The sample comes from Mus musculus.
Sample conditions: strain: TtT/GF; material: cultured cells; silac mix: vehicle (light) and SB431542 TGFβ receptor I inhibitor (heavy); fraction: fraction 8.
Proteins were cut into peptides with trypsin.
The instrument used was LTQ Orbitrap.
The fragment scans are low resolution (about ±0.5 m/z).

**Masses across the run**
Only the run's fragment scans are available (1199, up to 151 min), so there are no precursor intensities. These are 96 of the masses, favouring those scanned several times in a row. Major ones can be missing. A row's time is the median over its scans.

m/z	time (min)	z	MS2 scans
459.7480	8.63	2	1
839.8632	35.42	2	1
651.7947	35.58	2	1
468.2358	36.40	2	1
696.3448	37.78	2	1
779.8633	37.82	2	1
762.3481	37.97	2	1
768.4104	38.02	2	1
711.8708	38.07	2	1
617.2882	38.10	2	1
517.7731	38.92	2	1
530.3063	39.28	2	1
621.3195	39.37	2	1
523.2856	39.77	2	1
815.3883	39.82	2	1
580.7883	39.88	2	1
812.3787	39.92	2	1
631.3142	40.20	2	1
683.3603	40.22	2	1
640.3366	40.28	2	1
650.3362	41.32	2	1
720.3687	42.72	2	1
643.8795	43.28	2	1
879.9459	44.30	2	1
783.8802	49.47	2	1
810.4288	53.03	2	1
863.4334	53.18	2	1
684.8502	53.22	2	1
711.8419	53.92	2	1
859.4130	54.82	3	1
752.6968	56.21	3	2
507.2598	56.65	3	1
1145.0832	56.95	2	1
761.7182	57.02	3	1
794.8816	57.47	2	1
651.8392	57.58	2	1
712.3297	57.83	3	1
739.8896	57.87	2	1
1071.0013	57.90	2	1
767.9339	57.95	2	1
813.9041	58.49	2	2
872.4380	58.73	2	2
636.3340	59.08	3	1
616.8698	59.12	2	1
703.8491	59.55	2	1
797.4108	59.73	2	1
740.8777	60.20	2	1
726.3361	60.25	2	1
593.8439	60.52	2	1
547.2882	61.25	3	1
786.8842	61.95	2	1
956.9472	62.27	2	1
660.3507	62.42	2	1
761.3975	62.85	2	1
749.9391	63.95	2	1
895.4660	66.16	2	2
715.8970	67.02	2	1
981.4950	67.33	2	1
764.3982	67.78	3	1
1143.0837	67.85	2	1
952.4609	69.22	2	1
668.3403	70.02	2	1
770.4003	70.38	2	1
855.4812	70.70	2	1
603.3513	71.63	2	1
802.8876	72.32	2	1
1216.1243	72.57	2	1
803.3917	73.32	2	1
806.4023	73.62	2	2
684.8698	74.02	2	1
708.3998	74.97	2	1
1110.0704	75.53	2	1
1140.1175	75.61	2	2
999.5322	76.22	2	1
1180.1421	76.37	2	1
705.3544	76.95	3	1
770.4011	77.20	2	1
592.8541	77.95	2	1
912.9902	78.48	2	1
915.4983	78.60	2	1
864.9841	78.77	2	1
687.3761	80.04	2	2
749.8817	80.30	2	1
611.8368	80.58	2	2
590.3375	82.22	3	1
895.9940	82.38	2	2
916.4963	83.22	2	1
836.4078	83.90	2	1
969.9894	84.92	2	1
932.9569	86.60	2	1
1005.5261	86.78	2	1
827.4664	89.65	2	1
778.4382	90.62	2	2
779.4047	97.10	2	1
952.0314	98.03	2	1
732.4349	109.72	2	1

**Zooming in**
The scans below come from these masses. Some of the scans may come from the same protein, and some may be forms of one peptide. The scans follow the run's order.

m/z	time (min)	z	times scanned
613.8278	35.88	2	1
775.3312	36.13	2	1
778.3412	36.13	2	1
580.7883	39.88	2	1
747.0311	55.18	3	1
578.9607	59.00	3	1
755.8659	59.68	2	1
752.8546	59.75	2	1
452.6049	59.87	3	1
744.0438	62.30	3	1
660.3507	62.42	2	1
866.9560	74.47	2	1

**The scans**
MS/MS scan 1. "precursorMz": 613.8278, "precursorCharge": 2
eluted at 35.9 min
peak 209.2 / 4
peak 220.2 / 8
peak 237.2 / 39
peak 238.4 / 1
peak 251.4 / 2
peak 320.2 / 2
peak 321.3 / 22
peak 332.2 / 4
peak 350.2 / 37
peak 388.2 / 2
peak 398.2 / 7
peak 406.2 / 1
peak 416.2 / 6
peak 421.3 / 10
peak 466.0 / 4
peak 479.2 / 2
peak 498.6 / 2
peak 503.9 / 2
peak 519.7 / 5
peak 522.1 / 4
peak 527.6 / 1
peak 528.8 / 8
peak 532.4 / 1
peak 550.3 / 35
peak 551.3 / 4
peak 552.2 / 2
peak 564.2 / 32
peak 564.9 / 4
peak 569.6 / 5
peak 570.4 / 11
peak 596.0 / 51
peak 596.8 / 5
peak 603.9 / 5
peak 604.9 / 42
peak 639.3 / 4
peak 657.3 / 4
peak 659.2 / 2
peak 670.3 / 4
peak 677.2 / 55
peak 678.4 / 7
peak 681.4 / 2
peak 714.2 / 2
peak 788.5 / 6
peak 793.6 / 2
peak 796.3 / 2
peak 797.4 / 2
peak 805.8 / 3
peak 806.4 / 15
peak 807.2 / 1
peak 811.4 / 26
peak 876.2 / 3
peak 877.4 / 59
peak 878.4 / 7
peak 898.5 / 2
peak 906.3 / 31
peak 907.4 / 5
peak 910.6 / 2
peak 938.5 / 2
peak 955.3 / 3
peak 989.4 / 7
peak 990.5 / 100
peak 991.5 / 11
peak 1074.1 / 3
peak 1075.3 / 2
Matches: {"VHLAEPSGDPAK[+6.0201]": "99%"}
Source protein: 14 kDa phosphohistidine phosphatase (Phpt1, Q9DAK9)
Peak labels: 209.2 -> a2; 237.2 -> b2; 321.3 -> y3; 332.2 -> b3-H2O; 350.2 -> b3; 421.3 -> b4; 550.3 -> b5; 551.3 -> b5 isotope; 564.2 -> y11^2; 604.9 -> parent-H2O^2; 677.2 -> y7; 788.5 -> y8-H2O; 806.4 -> y8; 807.2 -> y8 isotope; 877.4 -> y9; 906.3 -> b9; 907.4 -> b9 isotope; 990.5 -> y10; 991.5 -> y10 isotope

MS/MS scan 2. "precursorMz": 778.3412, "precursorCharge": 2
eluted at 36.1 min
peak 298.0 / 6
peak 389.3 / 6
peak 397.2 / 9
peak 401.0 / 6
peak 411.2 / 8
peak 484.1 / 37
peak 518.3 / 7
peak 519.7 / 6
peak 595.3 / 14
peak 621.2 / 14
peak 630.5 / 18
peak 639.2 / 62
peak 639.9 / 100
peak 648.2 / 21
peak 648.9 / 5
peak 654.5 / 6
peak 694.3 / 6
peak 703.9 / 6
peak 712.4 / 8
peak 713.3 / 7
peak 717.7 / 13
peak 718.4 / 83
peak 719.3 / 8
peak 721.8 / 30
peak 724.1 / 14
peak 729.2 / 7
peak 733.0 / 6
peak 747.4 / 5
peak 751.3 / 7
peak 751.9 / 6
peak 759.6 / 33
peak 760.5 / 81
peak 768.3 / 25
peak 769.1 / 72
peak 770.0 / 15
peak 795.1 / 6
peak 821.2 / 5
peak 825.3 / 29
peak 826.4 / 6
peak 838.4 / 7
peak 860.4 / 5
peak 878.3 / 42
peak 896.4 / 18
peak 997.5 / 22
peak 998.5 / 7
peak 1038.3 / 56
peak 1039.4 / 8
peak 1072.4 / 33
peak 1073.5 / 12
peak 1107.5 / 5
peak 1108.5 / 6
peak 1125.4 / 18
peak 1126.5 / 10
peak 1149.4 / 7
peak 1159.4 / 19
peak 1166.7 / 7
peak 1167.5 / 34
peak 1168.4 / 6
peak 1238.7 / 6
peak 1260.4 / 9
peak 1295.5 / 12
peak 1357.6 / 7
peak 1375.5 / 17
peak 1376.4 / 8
Matches: {"LFQEC[+57.0215]C[+57.0215]PHSTDR[+6.0201]": "99%"}
Source protein: Heterogeneous nuclear ribonucleoprotein K (Hnrnpk, P61979)
Peak labels: 397.2 -> y3; 484.1 -> y4; 518.3 -> b4; 519.7 -> y8^2; 621.2 -> y5; 639.2 -> y10-H2O^2; 648.2 -> y10^2; 718.4 -> y6; 719.3 -> y6 isotope; 721.8 -> y11^2; 769.1 -> parent-H2O^2; 821.2 -> b6-NH3; 860.4 -> y7-H2O; 878.3 -> y7; 1038.3 -> y8; 1039.4 -> y8 isotope; 1072.4 -> b8; 1073.5 -> b8 isotope; 1149.4 -> y9-H2O; 1159.4 -> b9; 1167.5 -> y9; 1168.4 -> y9 isotope; 1260.4 -> b10; 1295.5 -> y10; 1357.6 -> b11-H2O; 1375.5 -> b11; 1376.4 -> b11 isotope

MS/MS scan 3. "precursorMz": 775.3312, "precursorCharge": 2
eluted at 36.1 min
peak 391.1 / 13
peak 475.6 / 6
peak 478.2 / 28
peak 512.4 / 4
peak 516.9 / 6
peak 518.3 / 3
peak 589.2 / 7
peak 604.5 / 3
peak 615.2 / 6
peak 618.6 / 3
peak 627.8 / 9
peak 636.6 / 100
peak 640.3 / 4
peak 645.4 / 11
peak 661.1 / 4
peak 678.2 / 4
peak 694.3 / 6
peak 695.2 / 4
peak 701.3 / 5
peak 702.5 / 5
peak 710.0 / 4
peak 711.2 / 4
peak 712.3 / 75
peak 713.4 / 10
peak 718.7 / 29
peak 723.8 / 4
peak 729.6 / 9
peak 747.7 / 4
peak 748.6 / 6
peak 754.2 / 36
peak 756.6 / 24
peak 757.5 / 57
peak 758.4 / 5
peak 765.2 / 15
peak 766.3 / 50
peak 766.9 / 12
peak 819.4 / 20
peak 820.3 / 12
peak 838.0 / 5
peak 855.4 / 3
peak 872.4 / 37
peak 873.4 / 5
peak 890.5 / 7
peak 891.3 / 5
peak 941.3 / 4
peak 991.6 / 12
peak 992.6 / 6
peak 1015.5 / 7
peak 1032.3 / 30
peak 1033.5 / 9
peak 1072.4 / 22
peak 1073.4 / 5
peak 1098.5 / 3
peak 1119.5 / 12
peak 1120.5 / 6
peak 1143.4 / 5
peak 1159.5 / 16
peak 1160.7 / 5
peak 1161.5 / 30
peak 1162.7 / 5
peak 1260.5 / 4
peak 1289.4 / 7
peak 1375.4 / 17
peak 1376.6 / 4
Compared with scan 2, the neutral mass is about 6.02 Da lighter. The peaks in common include scan 2's b4, b8, b9, b10 and b11. Moved by the same mass: scan 2's y3 to 391.1, y4 to 478.2, y5 to 615.2, y6 to 712.3, y7 to 872.4.
Matches: {"LFQEC[+57.0215]C[+57.0215]PHSTDR": "99%"}
Source protein: Heterogeneous nuclear ribonucleoprotein K (Hnrnpk, P61979)
Peak labels: 391.1 -> y3; 478.2 -> y4; 516.9 -> y8^2; 518.3 -> b4; 615.2 -> y5; 645.4 -> y10^2; 678.2 -> b5; 694.3 -> y6-H2O; 712.3 -> y6; 713.4 -> y6 isotope; 718.7 -> y11^2; 766.3 -> parent-H2O^2; 872.4 -> y7; 873.4 -> y7 isotope; 1032.3 -> y8; 1033.5 -> y8 isotope; 1072.4 -> b8; 1073.4 -> b8 isotope; 1143.4 -> y9-H2O; 1159.5 -> b9; 1161.5 -> y9; 1162.7 -> y9 isotope; 1260.5 -> b10; 1289.4 -> y10; 1375.4 -> b11; 1376.6 -> b11 isotope

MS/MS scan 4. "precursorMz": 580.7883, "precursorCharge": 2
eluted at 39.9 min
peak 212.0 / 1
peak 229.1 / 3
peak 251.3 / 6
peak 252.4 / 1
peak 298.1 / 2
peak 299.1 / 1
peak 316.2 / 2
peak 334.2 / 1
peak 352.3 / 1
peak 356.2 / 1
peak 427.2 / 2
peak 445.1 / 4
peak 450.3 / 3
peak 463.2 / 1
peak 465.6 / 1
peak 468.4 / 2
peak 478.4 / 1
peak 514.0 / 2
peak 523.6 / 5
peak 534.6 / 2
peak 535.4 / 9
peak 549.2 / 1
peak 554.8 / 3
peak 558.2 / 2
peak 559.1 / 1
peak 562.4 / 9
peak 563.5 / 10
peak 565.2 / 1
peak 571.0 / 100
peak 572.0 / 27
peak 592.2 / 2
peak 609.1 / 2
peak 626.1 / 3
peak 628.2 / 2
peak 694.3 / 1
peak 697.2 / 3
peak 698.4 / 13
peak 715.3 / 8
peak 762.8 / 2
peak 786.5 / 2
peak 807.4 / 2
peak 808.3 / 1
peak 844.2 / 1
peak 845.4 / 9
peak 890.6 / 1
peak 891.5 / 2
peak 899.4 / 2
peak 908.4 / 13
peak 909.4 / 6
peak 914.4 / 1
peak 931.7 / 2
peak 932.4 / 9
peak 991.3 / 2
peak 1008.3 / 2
Matches: {"NNSFYGPEVK[+6.0201]": "99%"}
Source protein: Xanthine dehydrogenase/oxidase (Xdh, Q00519)
Peak labels: 229.1 -> b2; 298.1 -> b3-H2O; 445.1 -> b4-H2O; 535.4 -> y5; 626.1 -> b5; 698.4 -> y6; 845.4 -> y7; 932.4 -> y8; 991.3 -> b9-NH3

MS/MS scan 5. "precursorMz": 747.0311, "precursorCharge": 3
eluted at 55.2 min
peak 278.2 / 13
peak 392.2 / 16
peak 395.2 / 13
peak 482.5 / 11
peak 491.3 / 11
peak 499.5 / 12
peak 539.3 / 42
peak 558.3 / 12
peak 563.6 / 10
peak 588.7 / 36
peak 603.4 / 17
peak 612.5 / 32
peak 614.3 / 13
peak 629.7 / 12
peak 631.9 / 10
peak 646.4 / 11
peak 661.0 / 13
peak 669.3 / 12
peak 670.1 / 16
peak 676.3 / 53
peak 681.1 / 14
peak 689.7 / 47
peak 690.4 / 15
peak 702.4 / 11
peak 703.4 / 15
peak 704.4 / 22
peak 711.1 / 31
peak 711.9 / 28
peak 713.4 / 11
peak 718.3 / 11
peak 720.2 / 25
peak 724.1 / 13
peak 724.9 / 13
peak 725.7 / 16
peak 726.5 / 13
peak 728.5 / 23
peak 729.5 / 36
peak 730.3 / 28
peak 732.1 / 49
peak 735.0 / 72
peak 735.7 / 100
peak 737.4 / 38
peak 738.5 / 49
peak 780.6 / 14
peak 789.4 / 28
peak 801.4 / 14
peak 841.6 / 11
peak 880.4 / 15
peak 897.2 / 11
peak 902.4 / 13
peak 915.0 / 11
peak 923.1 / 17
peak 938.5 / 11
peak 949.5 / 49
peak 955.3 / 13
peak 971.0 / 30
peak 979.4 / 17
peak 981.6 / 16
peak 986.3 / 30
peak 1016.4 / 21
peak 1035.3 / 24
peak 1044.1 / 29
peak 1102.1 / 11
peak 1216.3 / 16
Matches: {"LHISPSNMTNQNTNEYLEK[+6.0201]": "99%"}
Source protein: Histone deacetylase 1 (Hdac1, O09106)
Peak labels: 395.2 -> y3; 482.5 -> b9-H2O^2; 491.3 -> b9^2; 539.3 -> b10-H2O^2; 558.3 -> y4; 603.4 -> b11-H2O^2; 612.5 -> b11^2; 629.7 -> y10^2; 669.3 -> b12^2 or y5-H2O; 711.1 -> b13-H2O^2; 720.2 -> b13^2; 801.4 -> y6; 841.6 -> b15^2; 880.4 -> b8; 902.4 -> y7; 923.1 -> b16^2; 938.5 -> y16^2; 979.4 -> b17^2; 981.6 -> b9; 1016.4 -> y8; 1044.1 -> b18^2

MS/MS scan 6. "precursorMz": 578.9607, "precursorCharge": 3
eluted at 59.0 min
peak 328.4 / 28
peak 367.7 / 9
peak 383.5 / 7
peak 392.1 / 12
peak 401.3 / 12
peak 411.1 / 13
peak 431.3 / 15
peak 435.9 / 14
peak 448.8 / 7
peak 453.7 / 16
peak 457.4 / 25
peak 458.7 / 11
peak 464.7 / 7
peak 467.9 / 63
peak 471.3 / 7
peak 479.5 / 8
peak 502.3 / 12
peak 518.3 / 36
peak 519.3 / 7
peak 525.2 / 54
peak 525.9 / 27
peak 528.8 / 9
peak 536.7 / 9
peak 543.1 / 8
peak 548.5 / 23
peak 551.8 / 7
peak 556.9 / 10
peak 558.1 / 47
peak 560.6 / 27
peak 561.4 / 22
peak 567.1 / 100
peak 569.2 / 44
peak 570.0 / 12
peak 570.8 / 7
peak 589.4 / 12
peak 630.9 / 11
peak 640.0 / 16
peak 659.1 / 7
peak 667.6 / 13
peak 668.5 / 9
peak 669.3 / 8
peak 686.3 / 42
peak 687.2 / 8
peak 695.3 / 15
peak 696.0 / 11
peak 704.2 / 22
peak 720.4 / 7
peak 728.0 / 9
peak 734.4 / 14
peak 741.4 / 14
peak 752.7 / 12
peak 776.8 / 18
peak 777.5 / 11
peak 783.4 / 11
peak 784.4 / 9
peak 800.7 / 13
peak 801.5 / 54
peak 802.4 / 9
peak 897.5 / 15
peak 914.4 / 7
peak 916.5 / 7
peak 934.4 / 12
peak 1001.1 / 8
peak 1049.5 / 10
Matches: {"K[+6.0201]EHFWSIDQTEFR[+6.0201]": "99%"}
Source protein: Myoferlin (Myof, Q69ZN7)
Peak labels: 328.4 -> y2; 367.7 -> b5^2; 401.3 -> b3 or y6^2; 448.8 -> y7-H2O^2; 457.4 -> y3; 467.9 -> b7^2; 525.2 -> b8^2; 548.5 -> b4; 558.1 -> y4; 589.4 -> b9^2; 640.0 -> b10^2; 659.1 -> y10-H2O^2; 686.3 -> y5; 687.2 -> y5 isotope; 734.4 -> b5; 801.5 -> y6; 802.4 -> y6 isotope; 914.4 -> y7; 1049.5 -> b8

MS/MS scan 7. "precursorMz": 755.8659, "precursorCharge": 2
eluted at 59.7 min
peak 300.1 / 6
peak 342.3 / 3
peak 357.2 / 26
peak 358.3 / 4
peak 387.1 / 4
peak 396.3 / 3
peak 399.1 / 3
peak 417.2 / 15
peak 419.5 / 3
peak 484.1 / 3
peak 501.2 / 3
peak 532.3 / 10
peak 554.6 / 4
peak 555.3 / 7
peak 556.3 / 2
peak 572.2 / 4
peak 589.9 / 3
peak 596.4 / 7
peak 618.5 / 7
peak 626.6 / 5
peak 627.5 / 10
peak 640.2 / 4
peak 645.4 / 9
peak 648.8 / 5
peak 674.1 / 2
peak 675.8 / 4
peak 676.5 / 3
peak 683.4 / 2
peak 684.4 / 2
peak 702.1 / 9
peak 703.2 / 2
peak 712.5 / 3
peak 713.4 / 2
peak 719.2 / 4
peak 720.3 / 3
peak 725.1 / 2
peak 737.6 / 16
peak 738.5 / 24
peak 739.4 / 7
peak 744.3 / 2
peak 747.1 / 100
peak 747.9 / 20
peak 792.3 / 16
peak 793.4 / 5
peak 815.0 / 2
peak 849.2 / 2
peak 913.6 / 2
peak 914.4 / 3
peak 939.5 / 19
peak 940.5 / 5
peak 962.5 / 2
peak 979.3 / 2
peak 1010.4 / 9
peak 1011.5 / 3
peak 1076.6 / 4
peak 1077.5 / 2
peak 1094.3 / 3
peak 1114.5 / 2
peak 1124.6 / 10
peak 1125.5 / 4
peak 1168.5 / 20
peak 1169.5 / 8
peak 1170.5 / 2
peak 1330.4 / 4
Matches: {"C[+57.0215]PENAFFLDHVR[+6.0201]": "99%"}
Source protein: Unconventional myosin-Ic (Myo1c, Q9WTI7)
Peak labels: 387.1 -> b3; 417.2 -> y3; 484.1 -> b4-NH3; 501.2 -> b4; 532.3 -> y4; 555.3 -> b5-NH3; 556.3 -> b5-NH3 isotope; 572.2 -> b5; 627.5 -> y10^2; 645.4 -> y5; 702.1 -> b6-NH3; 703.2 -> b6-NH3 isotope; 719.2 -> b6; 747.1 -> parent-H2O^2; 792.3 -> y6; 793.4 -> y6 isotope; 849.2 -> b7-NH3; 939.5 -> y7; 940.5 -> y7 isotope; 962.5 -> b8-NH3; 979.3 -> b8; 1010.4 -> y8; 1011.5 -> y8 isotope; 1094.3 -> b9; 1124.6 -> y9; 1125.5 -> y9 isotope

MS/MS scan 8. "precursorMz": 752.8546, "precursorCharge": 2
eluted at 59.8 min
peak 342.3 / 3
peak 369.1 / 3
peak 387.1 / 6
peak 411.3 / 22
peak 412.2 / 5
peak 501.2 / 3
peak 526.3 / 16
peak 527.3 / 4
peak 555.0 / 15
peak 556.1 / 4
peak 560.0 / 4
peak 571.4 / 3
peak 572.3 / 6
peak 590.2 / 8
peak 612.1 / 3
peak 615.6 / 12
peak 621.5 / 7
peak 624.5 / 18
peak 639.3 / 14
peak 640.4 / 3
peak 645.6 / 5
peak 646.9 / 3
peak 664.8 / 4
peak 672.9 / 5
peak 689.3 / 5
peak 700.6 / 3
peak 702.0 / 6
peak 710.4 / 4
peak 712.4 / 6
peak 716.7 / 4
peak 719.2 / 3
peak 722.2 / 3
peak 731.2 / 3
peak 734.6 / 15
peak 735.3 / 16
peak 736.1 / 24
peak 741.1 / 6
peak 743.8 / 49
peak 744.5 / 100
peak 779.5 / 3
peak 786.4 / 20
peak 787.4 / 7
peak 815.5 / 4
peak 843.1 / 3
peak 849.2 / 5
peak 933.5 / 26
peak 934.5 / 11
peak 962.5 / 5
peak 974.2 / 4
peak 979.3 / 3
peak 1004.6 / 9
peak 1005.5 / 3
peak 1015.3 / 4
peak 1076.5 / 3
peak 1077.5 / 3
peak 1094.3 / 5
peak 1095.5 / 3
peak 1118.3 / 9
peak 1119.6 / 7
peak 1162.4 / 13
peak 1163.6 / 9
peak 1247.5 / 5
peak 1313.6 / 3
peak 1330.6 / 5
Against scan 7, the neutral mass is about 6.02 Da lighter. Recurring here: that scan's b3, b4, b5, b6, b8 and b9. Moved by the same mass: that scan's y3 to 411.3, y4 to 526.3, y5 to 639.3, y6 to 786.4, y7 to 933.5.
Matches: {"C[+57.0215]PENAFFLDHVR": "99%"}
Source protein: Unconventional myosin-Ic (Myo1c, Q9WTI7)
Peak labels: 369.1 -> b3-H2O; 387.1 -> b3; 411.3 -> y3; 412.2 -> y3 isotope; 501.2 -> b4; 526.3 -> y4; 527.3 -> y4 isotope; 555.0 -> b5-NH3; 556.1 -> b5-NH3 isotope; 572.3 -> b5; 615.6 -> y10-H2O^2; 624.5 -> y10^2; 639.3 -> y5; 640.4 -> y5 isotope; 672.9 -> y11^2; 719.2 -> b6; 743.8 -> parent-H2O^2; 786.4 -> y6; 787.4 -> y6 isotope; 933.5 -> y7; 934.5 -> y7 isotope; 962.5 -> b8-NH3; 979.3 -> b8; 1004.6 -> y8; 1005.5 -> y8 isotope; 1076.5 -> b9-H2O; 1094.3 -> b9; 1095.5 -> b9 isotope; 1118.3 -> y9; 1247.5 -> y10; 1313.6 -> b11-NH3; 1330.6 -> b11

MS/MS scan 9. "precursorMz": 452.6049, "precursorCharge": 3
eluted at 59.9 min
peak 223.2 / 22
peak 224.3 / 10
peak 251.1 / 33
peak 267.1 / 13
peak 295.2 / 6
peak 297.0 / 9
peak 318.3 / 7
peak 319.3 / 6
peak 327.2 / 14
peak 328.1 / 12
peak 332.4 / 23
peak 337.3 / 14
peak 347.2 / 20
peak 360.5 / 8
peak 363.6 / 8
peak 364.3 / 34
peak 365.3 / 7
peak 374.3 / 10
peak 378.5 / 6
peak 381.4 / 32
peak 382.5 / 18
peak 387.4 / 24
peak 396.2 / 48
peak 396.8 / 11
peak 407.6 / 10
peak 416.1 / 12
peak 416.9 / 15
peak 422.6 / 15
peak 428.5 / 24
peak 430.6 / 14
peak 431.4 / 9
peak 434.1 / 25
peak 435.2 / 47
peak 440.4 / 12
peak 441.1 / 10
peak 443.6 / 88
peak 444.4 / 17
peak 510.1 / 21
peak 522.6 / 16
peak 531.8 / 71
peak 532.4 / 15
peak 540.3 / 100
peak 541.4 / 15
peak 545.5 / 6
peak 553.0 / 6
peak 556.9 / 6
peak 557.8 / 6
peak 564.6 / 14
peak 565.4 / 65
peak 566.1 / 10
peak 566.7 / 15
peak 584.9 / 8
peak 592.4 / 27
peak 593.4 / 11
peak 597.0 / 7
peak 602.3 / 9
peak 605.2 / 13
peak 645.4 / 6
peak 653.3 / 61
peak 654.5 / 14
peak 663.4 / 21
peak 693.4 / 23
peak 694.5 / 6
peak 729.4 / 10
Matches: {"IHVLEAQDLIAK[+6.0201]": "99%"}
Source protein: Extended synaptotagmin-1 (Esyt1, Q3U7R1)
Peak labels: 251.1 -> b2; 332.4 -> b6^2; 337.3 -> y3; 347.2 -> y6^2; 396.2 -> b7^2; 565.4 -> y5; 592.4 -> b5; 593.4 -> b5 isotope; 602.3 -> b11^2; 645.4 -> b6-H2O; 663.4 -> b6; 693.4 -> y6; 694.5 -> y6 isotope

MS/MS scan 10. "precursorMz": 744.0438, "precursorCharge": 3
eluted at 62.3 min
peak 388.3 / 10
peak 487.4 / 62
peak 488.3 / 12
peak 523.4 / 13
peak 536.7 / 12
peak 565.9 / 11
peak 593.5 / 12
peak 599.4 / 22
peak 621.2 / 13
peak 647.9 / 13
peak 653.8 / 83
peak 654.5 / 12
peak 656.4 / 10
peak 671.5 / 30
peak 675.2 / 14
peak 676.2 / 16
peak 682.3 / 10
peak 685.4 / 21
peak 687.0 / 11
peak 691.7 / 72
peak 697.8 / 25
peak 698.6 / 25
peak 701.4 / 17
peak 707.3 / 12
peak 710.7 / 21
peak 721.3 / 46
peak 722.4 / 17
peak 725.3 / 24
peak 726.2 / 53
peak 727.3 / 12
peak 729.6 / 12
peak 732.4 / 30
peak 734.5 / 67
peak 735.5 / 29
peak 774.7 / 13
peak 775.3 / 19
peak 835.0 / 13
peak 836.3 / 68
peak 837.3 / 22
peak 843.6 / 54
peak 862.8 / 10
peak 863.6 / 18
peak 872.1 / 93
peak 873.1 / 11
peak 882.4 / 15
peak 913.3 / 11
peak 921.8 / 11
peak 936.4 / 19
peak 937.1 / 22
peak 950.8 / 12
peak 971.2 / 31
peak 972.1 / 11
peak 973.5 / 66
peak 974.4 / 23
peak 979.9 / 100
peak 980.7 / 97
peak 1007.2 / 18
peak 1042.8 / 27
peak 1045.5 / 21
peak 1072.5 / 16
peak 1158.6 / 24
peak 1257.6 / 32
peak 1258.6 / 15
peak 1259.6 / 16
Matches: {"TGISEGHTVYIVHDGFEGLAK": "99%"}
Source protein: ATP-dependent 6-phosphofructokinase, liver type (Pfkl, P12382)
Peak labels: 388.3 -> y4; 487.4 -> y9^2; 523.4 -> b10^2; 593.5 -> y11^2; 653.8 -> y18^3; 682.3 -> b7; 691.7 -> y19^3; 697.8 -> b13^2; 710.7 -> y20^3; 721.3 -> y7; 722.4 -> y7 isotope; 836.3 -> y8; 837.3 -> y8 isotope; 843.6 -> y15^2; 872.1 -> y16^2; 882.4 -> b9; 936.4 -> y17^2; 973.5 -> y9; 974.4 -> y9 isotope; 979.9 -> y18^2; 1007.2 -> b19^2; 1042.8 -> b20^2; 1045.5 -> b10; 1072.5 -> y10; 1158.6 -> b11; 1257.6 -> b12; 1258.6 -> b12 isotope

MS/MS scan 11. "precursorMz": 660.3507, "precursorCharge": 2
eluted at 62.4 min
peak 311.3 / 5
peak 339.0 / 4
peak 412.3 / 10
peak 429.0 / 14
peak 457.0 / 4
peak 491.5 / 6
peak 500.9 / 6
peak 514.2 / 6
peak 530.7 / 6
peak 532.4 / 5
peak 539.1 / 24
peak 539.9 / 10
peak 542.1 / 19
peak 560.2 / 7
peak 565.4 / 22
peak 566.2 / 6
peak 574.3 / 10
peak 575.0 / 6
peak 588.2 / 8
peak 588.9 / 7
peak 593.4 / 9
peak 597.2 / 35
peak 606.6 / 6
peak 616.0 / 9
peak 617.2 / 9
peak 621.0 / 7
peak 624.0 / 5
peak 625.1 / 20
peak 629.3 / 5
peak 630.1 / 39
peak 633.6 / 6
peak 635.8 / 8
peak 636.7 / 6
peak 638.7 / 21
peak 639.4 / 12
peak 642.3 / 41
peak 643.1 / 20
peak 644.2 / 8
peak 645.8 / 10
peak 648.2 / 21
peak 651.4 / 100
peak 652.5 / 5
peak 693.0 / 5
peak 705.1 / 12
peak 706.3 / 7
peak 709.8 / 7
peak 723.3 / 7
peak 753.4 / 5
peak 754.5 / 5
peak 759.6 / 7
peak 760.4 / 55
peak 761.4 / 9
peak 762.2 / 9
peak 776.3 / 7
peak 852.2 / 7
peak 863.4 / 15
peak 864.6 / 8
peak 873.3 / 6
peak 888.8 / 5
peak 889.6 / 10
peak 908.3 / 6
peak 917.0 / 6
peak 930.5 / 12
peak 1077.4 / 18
Matches: {"EIFGLYGQTTGK[+6.0201]": "99%"}
Source protein: small monomeric GTPase (Sar1a, Q99JZ4)
Peak labels: 311.3 -> y3; 412.3 -> y4; 429.0 -> b4-H2O; 532.4 -> a5; 542.1 -> b5-H2O; 560.2 -> b5; 597.2 -> y6; 651.4 -> parent-H2O^2; 723.3 -> b6; 760.4 -> y7; 761.4 -> y7 isotope; 908.3 -> b8; 930.5 -> y9; 1077.4 -> y10

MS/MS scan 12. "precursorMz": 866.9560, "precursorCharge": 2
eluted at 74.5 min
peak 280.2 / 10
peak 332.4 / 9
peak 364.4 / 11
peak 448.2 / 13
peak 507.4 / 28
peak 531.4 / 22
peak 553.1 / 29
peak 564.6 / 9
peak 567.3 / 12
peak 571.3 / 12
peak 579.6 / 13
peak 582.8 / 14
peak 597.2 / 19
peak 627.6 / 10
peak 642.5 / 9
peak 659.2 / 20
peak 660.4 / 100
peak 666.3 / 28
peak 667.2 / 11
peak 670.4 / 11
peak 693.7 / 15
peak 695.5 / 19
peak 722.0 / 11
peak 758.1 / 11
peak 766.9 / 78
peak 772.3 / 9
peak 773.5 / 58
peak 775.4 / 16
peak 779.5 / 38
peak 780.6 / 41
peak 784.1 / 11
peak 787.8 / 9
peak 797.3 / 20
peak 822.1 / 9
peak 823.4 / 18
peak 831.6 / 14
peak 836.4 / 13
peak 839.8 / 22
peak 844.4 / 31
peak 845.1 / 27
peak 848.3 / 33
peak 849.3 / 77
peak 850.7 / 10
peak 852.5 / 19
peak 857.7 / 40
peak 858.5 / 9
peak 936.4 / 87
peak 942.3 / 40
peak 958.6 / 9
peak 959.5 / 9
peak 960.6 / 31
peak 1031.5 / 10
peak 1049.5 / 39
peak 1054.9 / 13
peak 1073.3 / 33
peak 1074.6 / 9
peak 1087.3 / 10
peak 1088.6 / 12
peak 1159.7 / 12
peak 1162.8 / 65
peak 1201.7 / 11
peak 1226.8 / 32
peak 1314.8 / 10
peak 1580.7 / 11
Matches: {"EAPC[+57.0215]ILIYIPDGHTK[+6.0201]": "99%"}
Source protein: Bifunctional glutamate/proline--tRNA ligase (Eprs1, Q8CGC7)
Peak labels: 280.2 -> b3-H2O; 448.2 -> y4; 553.1 -> b5-H2O; 571.3 -> b5; 660.4 -> y6; 666.3 -> b6-H2O; 667.2 -> b6-H2O isotope; 766.9 -> y13^2; 773.5 -> y7; 779.5 -> b7-H2O; 797.3 -> b7; 857.7 -> parent-H2O^2; 936.4 -> y8; 960.6 -> b8; 1031.5 -> y9-H2O; 1049.5 -> y9; 1073.3 -> b9; 1162.8 -> y10; 1580.7 -> b14

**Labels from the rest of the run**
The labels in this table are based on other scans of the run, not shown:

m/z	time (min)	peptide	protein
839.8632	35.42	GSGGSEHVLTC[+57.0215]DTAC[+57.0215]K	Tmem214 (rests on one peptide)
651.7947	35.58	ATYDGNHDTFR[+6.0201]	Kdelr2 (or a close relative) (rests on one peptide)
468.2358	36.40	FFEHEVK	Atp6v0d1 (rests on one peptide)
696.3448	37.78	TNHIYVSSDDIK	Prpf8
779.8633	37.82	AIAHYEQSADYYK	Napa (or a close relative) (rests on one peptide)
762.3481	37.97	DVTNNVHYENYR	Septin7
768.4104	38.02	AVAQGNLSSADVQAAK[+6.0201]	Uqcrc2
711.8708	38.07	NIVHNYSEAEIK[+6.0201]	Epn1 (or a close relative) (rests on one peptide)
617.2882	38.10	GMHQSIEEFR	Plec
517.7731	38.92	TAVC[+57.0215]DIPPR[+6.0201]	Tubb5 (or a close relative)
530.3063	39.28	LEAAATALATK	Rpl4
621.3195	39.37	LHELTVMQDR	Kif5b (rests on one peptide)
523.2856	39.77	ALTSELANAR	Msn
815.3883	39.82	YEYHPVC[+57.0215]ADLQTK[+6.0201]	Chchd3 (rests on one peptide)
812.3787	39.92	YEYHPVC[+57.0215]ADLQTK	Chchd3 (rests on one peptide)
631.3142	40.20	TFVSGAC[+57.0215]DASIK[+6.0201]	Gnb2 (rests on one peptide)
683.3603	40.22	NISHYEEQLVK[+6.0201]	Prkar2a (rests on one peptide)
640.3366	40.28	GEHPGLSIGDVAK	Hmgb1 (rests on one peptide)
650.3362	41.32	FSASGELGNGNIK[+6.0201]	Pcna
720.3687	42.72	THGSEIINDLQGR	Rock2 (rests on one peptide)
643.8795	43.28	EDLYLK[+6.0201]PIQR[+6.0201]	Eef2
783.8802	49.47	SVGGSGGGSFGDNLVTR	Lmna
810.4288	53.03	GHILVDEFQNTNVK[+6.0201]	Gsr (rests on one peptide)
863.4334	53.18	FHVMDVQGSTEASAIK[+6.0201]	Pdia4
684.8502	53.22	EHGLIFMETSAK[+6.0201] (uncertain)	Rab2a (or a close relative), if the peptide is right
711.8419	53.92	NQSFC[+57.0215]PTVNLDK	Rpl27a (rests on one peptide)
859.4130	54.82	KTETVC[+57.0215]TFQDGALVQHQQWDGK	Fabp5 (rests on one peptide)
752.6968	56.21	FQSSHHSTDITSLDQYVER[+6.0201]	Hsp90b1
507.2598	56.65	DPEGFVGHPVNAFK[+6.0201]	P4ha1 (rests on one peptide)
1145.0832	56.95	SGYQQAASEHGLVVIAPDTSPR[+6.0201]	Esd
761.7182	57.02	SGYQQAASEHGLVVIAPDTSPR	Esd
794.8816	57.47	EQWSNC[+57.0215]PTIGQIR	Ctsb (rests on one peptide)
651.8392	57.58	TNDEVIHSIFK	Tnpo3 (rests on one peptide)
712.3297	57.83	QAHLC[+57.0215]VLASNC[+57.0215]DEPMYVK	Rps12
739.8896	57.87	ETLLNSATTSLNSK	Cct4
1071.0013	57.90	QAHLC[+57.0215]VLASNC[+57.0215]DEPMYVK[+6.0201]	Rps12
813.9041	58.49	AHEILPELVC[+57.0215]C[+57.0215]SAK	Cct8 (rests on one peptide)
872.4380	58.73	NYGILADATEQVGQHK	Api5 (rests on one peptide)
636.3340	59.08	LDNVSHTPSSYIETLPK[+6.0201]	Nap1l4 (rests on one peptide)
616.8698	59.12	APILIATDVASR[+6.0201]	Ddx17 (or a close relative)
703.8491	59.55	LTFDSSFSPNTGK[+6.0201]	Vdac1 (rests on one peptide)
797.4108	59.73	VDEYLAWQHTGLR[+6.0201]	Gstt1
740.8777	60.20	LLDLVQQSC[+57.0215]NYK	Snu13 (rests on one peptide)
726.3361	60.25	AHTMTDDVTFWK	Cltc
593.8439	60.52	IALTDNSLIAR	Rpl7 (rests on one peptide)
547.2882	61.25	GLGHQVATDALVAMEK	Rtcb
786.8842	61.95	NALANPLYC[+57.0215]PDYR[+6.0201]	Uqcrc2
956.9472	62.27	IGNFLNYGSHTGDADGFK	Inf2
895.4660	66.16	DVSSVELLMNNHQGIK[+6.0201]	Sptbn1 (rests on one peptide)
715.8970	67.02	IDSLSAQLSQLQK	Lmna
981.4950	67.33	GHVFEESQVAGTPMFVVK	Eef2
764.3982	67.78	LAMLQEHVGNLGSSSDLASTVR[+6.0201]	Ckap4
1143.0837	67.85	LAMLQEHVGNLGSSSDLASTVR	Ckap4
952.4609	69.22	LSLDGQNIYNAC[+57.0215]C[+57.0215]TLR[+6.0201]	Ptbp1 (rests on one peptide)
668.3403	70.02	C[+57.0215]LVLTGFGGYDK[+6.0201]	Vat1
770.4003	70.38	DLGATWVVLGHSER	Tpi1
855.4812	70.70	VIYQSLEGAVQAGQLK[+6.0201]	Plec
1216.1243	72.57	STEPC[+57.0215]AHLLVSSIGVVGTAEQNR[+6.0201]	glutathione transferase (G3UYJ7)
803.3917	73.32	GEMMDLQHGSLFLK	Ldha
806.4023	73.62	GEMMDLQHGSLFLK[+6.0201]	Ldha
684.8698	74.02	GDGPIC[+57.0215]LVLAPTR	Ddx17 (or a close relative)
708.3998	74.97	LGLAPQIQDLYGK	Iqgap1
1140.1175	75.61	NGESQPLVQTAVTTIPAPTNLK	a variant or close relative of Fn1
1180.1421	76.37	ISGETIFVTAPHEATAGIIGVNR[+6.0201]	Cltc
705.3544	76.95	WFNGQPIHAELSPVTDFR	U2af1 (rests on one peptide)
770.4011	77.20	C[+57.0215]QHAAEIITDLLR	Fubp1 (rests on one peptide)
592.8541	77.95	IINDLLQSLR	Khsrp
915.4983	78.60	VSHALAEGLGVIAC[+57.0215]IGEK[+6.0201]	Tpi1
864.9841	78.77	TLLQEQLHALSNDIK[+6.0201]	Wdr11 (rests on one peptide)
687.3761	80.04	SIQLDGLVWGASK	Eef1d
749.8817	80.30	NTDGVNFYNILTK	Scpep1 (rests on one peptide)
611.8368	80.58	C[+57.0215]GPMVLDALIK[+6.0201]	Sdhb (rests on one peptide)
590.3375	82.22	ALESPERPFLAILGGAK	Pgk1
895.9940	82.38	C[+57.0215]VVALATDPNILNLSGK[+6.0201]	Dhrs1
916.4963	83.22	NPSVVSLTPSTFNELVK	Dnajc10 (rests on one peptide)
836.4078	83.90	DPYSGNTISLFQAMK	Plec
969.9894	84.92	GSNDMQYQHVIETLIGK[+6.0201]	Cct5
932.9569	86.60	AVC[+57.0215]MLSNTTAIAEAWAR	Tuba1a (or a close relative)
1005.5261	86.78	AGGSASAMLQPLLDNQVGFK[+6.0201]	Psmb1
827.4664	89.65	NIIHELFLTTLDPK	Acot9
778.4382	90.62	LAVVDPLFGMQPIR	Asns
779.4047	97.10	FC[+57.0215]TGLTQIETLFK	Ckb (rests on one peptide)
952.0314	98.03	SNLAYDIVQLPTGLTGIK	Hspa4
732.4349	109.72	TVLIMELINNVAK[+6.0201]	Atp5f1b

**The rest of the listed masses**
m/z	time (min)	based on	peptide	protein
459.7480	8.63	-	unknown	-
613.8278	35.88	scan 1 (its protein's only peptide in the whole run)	VHLAEPSGDPAK[+6.0201]	Phpt1 (rests on one peptide)
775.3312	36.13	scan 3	LFQEC[+57.0215]C[+57.0215]PHSTDR	Hnrnpk
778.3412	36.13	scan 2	LFQEC[+57.0215]C[+57.0215]PHSTDR[+6.0201]	Hnrnpk
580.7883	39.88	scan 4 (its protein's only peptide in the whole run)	NNSFYGPEVK[+6.0201]	Xdh (rests on one peptide)
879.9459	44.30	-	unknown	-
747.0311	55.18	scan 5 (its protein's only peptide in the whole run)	LHISPSNMTNQNTNEYLEK[+6.0201]	Hdac1 (rests on one peptide)
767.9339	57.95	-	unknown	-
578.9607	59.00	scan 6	K[+6.0201]EHFWSIDQTEFR[+6.0201]	Myof
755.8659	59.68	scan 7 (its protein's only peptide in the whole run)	C[+57.0215]PENAFFLDHVR[+6.0201]	Myo1c (rests on one peptide)
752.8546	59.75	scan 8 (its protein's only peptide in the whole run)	C[+57.0215]PENAFFLDHVR	Myo1c (rests on one peptide)
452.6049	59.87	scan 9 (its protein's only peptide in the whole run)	IHVLEAQDLIAK[+6.0201]	Esyt1 (rests on one peptide)
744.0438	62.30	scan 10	TGISEGHTVYIVHDGFEGLAK	Pfkl
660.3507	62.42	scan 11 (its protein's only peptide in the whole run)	EIFGLYGQTTGK[+6.0201]	Sar1a (rests on one peptide)
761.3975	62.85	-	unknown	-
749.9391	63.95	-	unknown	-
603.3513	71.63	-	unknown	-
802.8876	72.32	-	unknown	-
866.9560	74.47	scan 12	EAPC[+57.0215]ILIYIPDGHTK[+6.0201]	Eprs1
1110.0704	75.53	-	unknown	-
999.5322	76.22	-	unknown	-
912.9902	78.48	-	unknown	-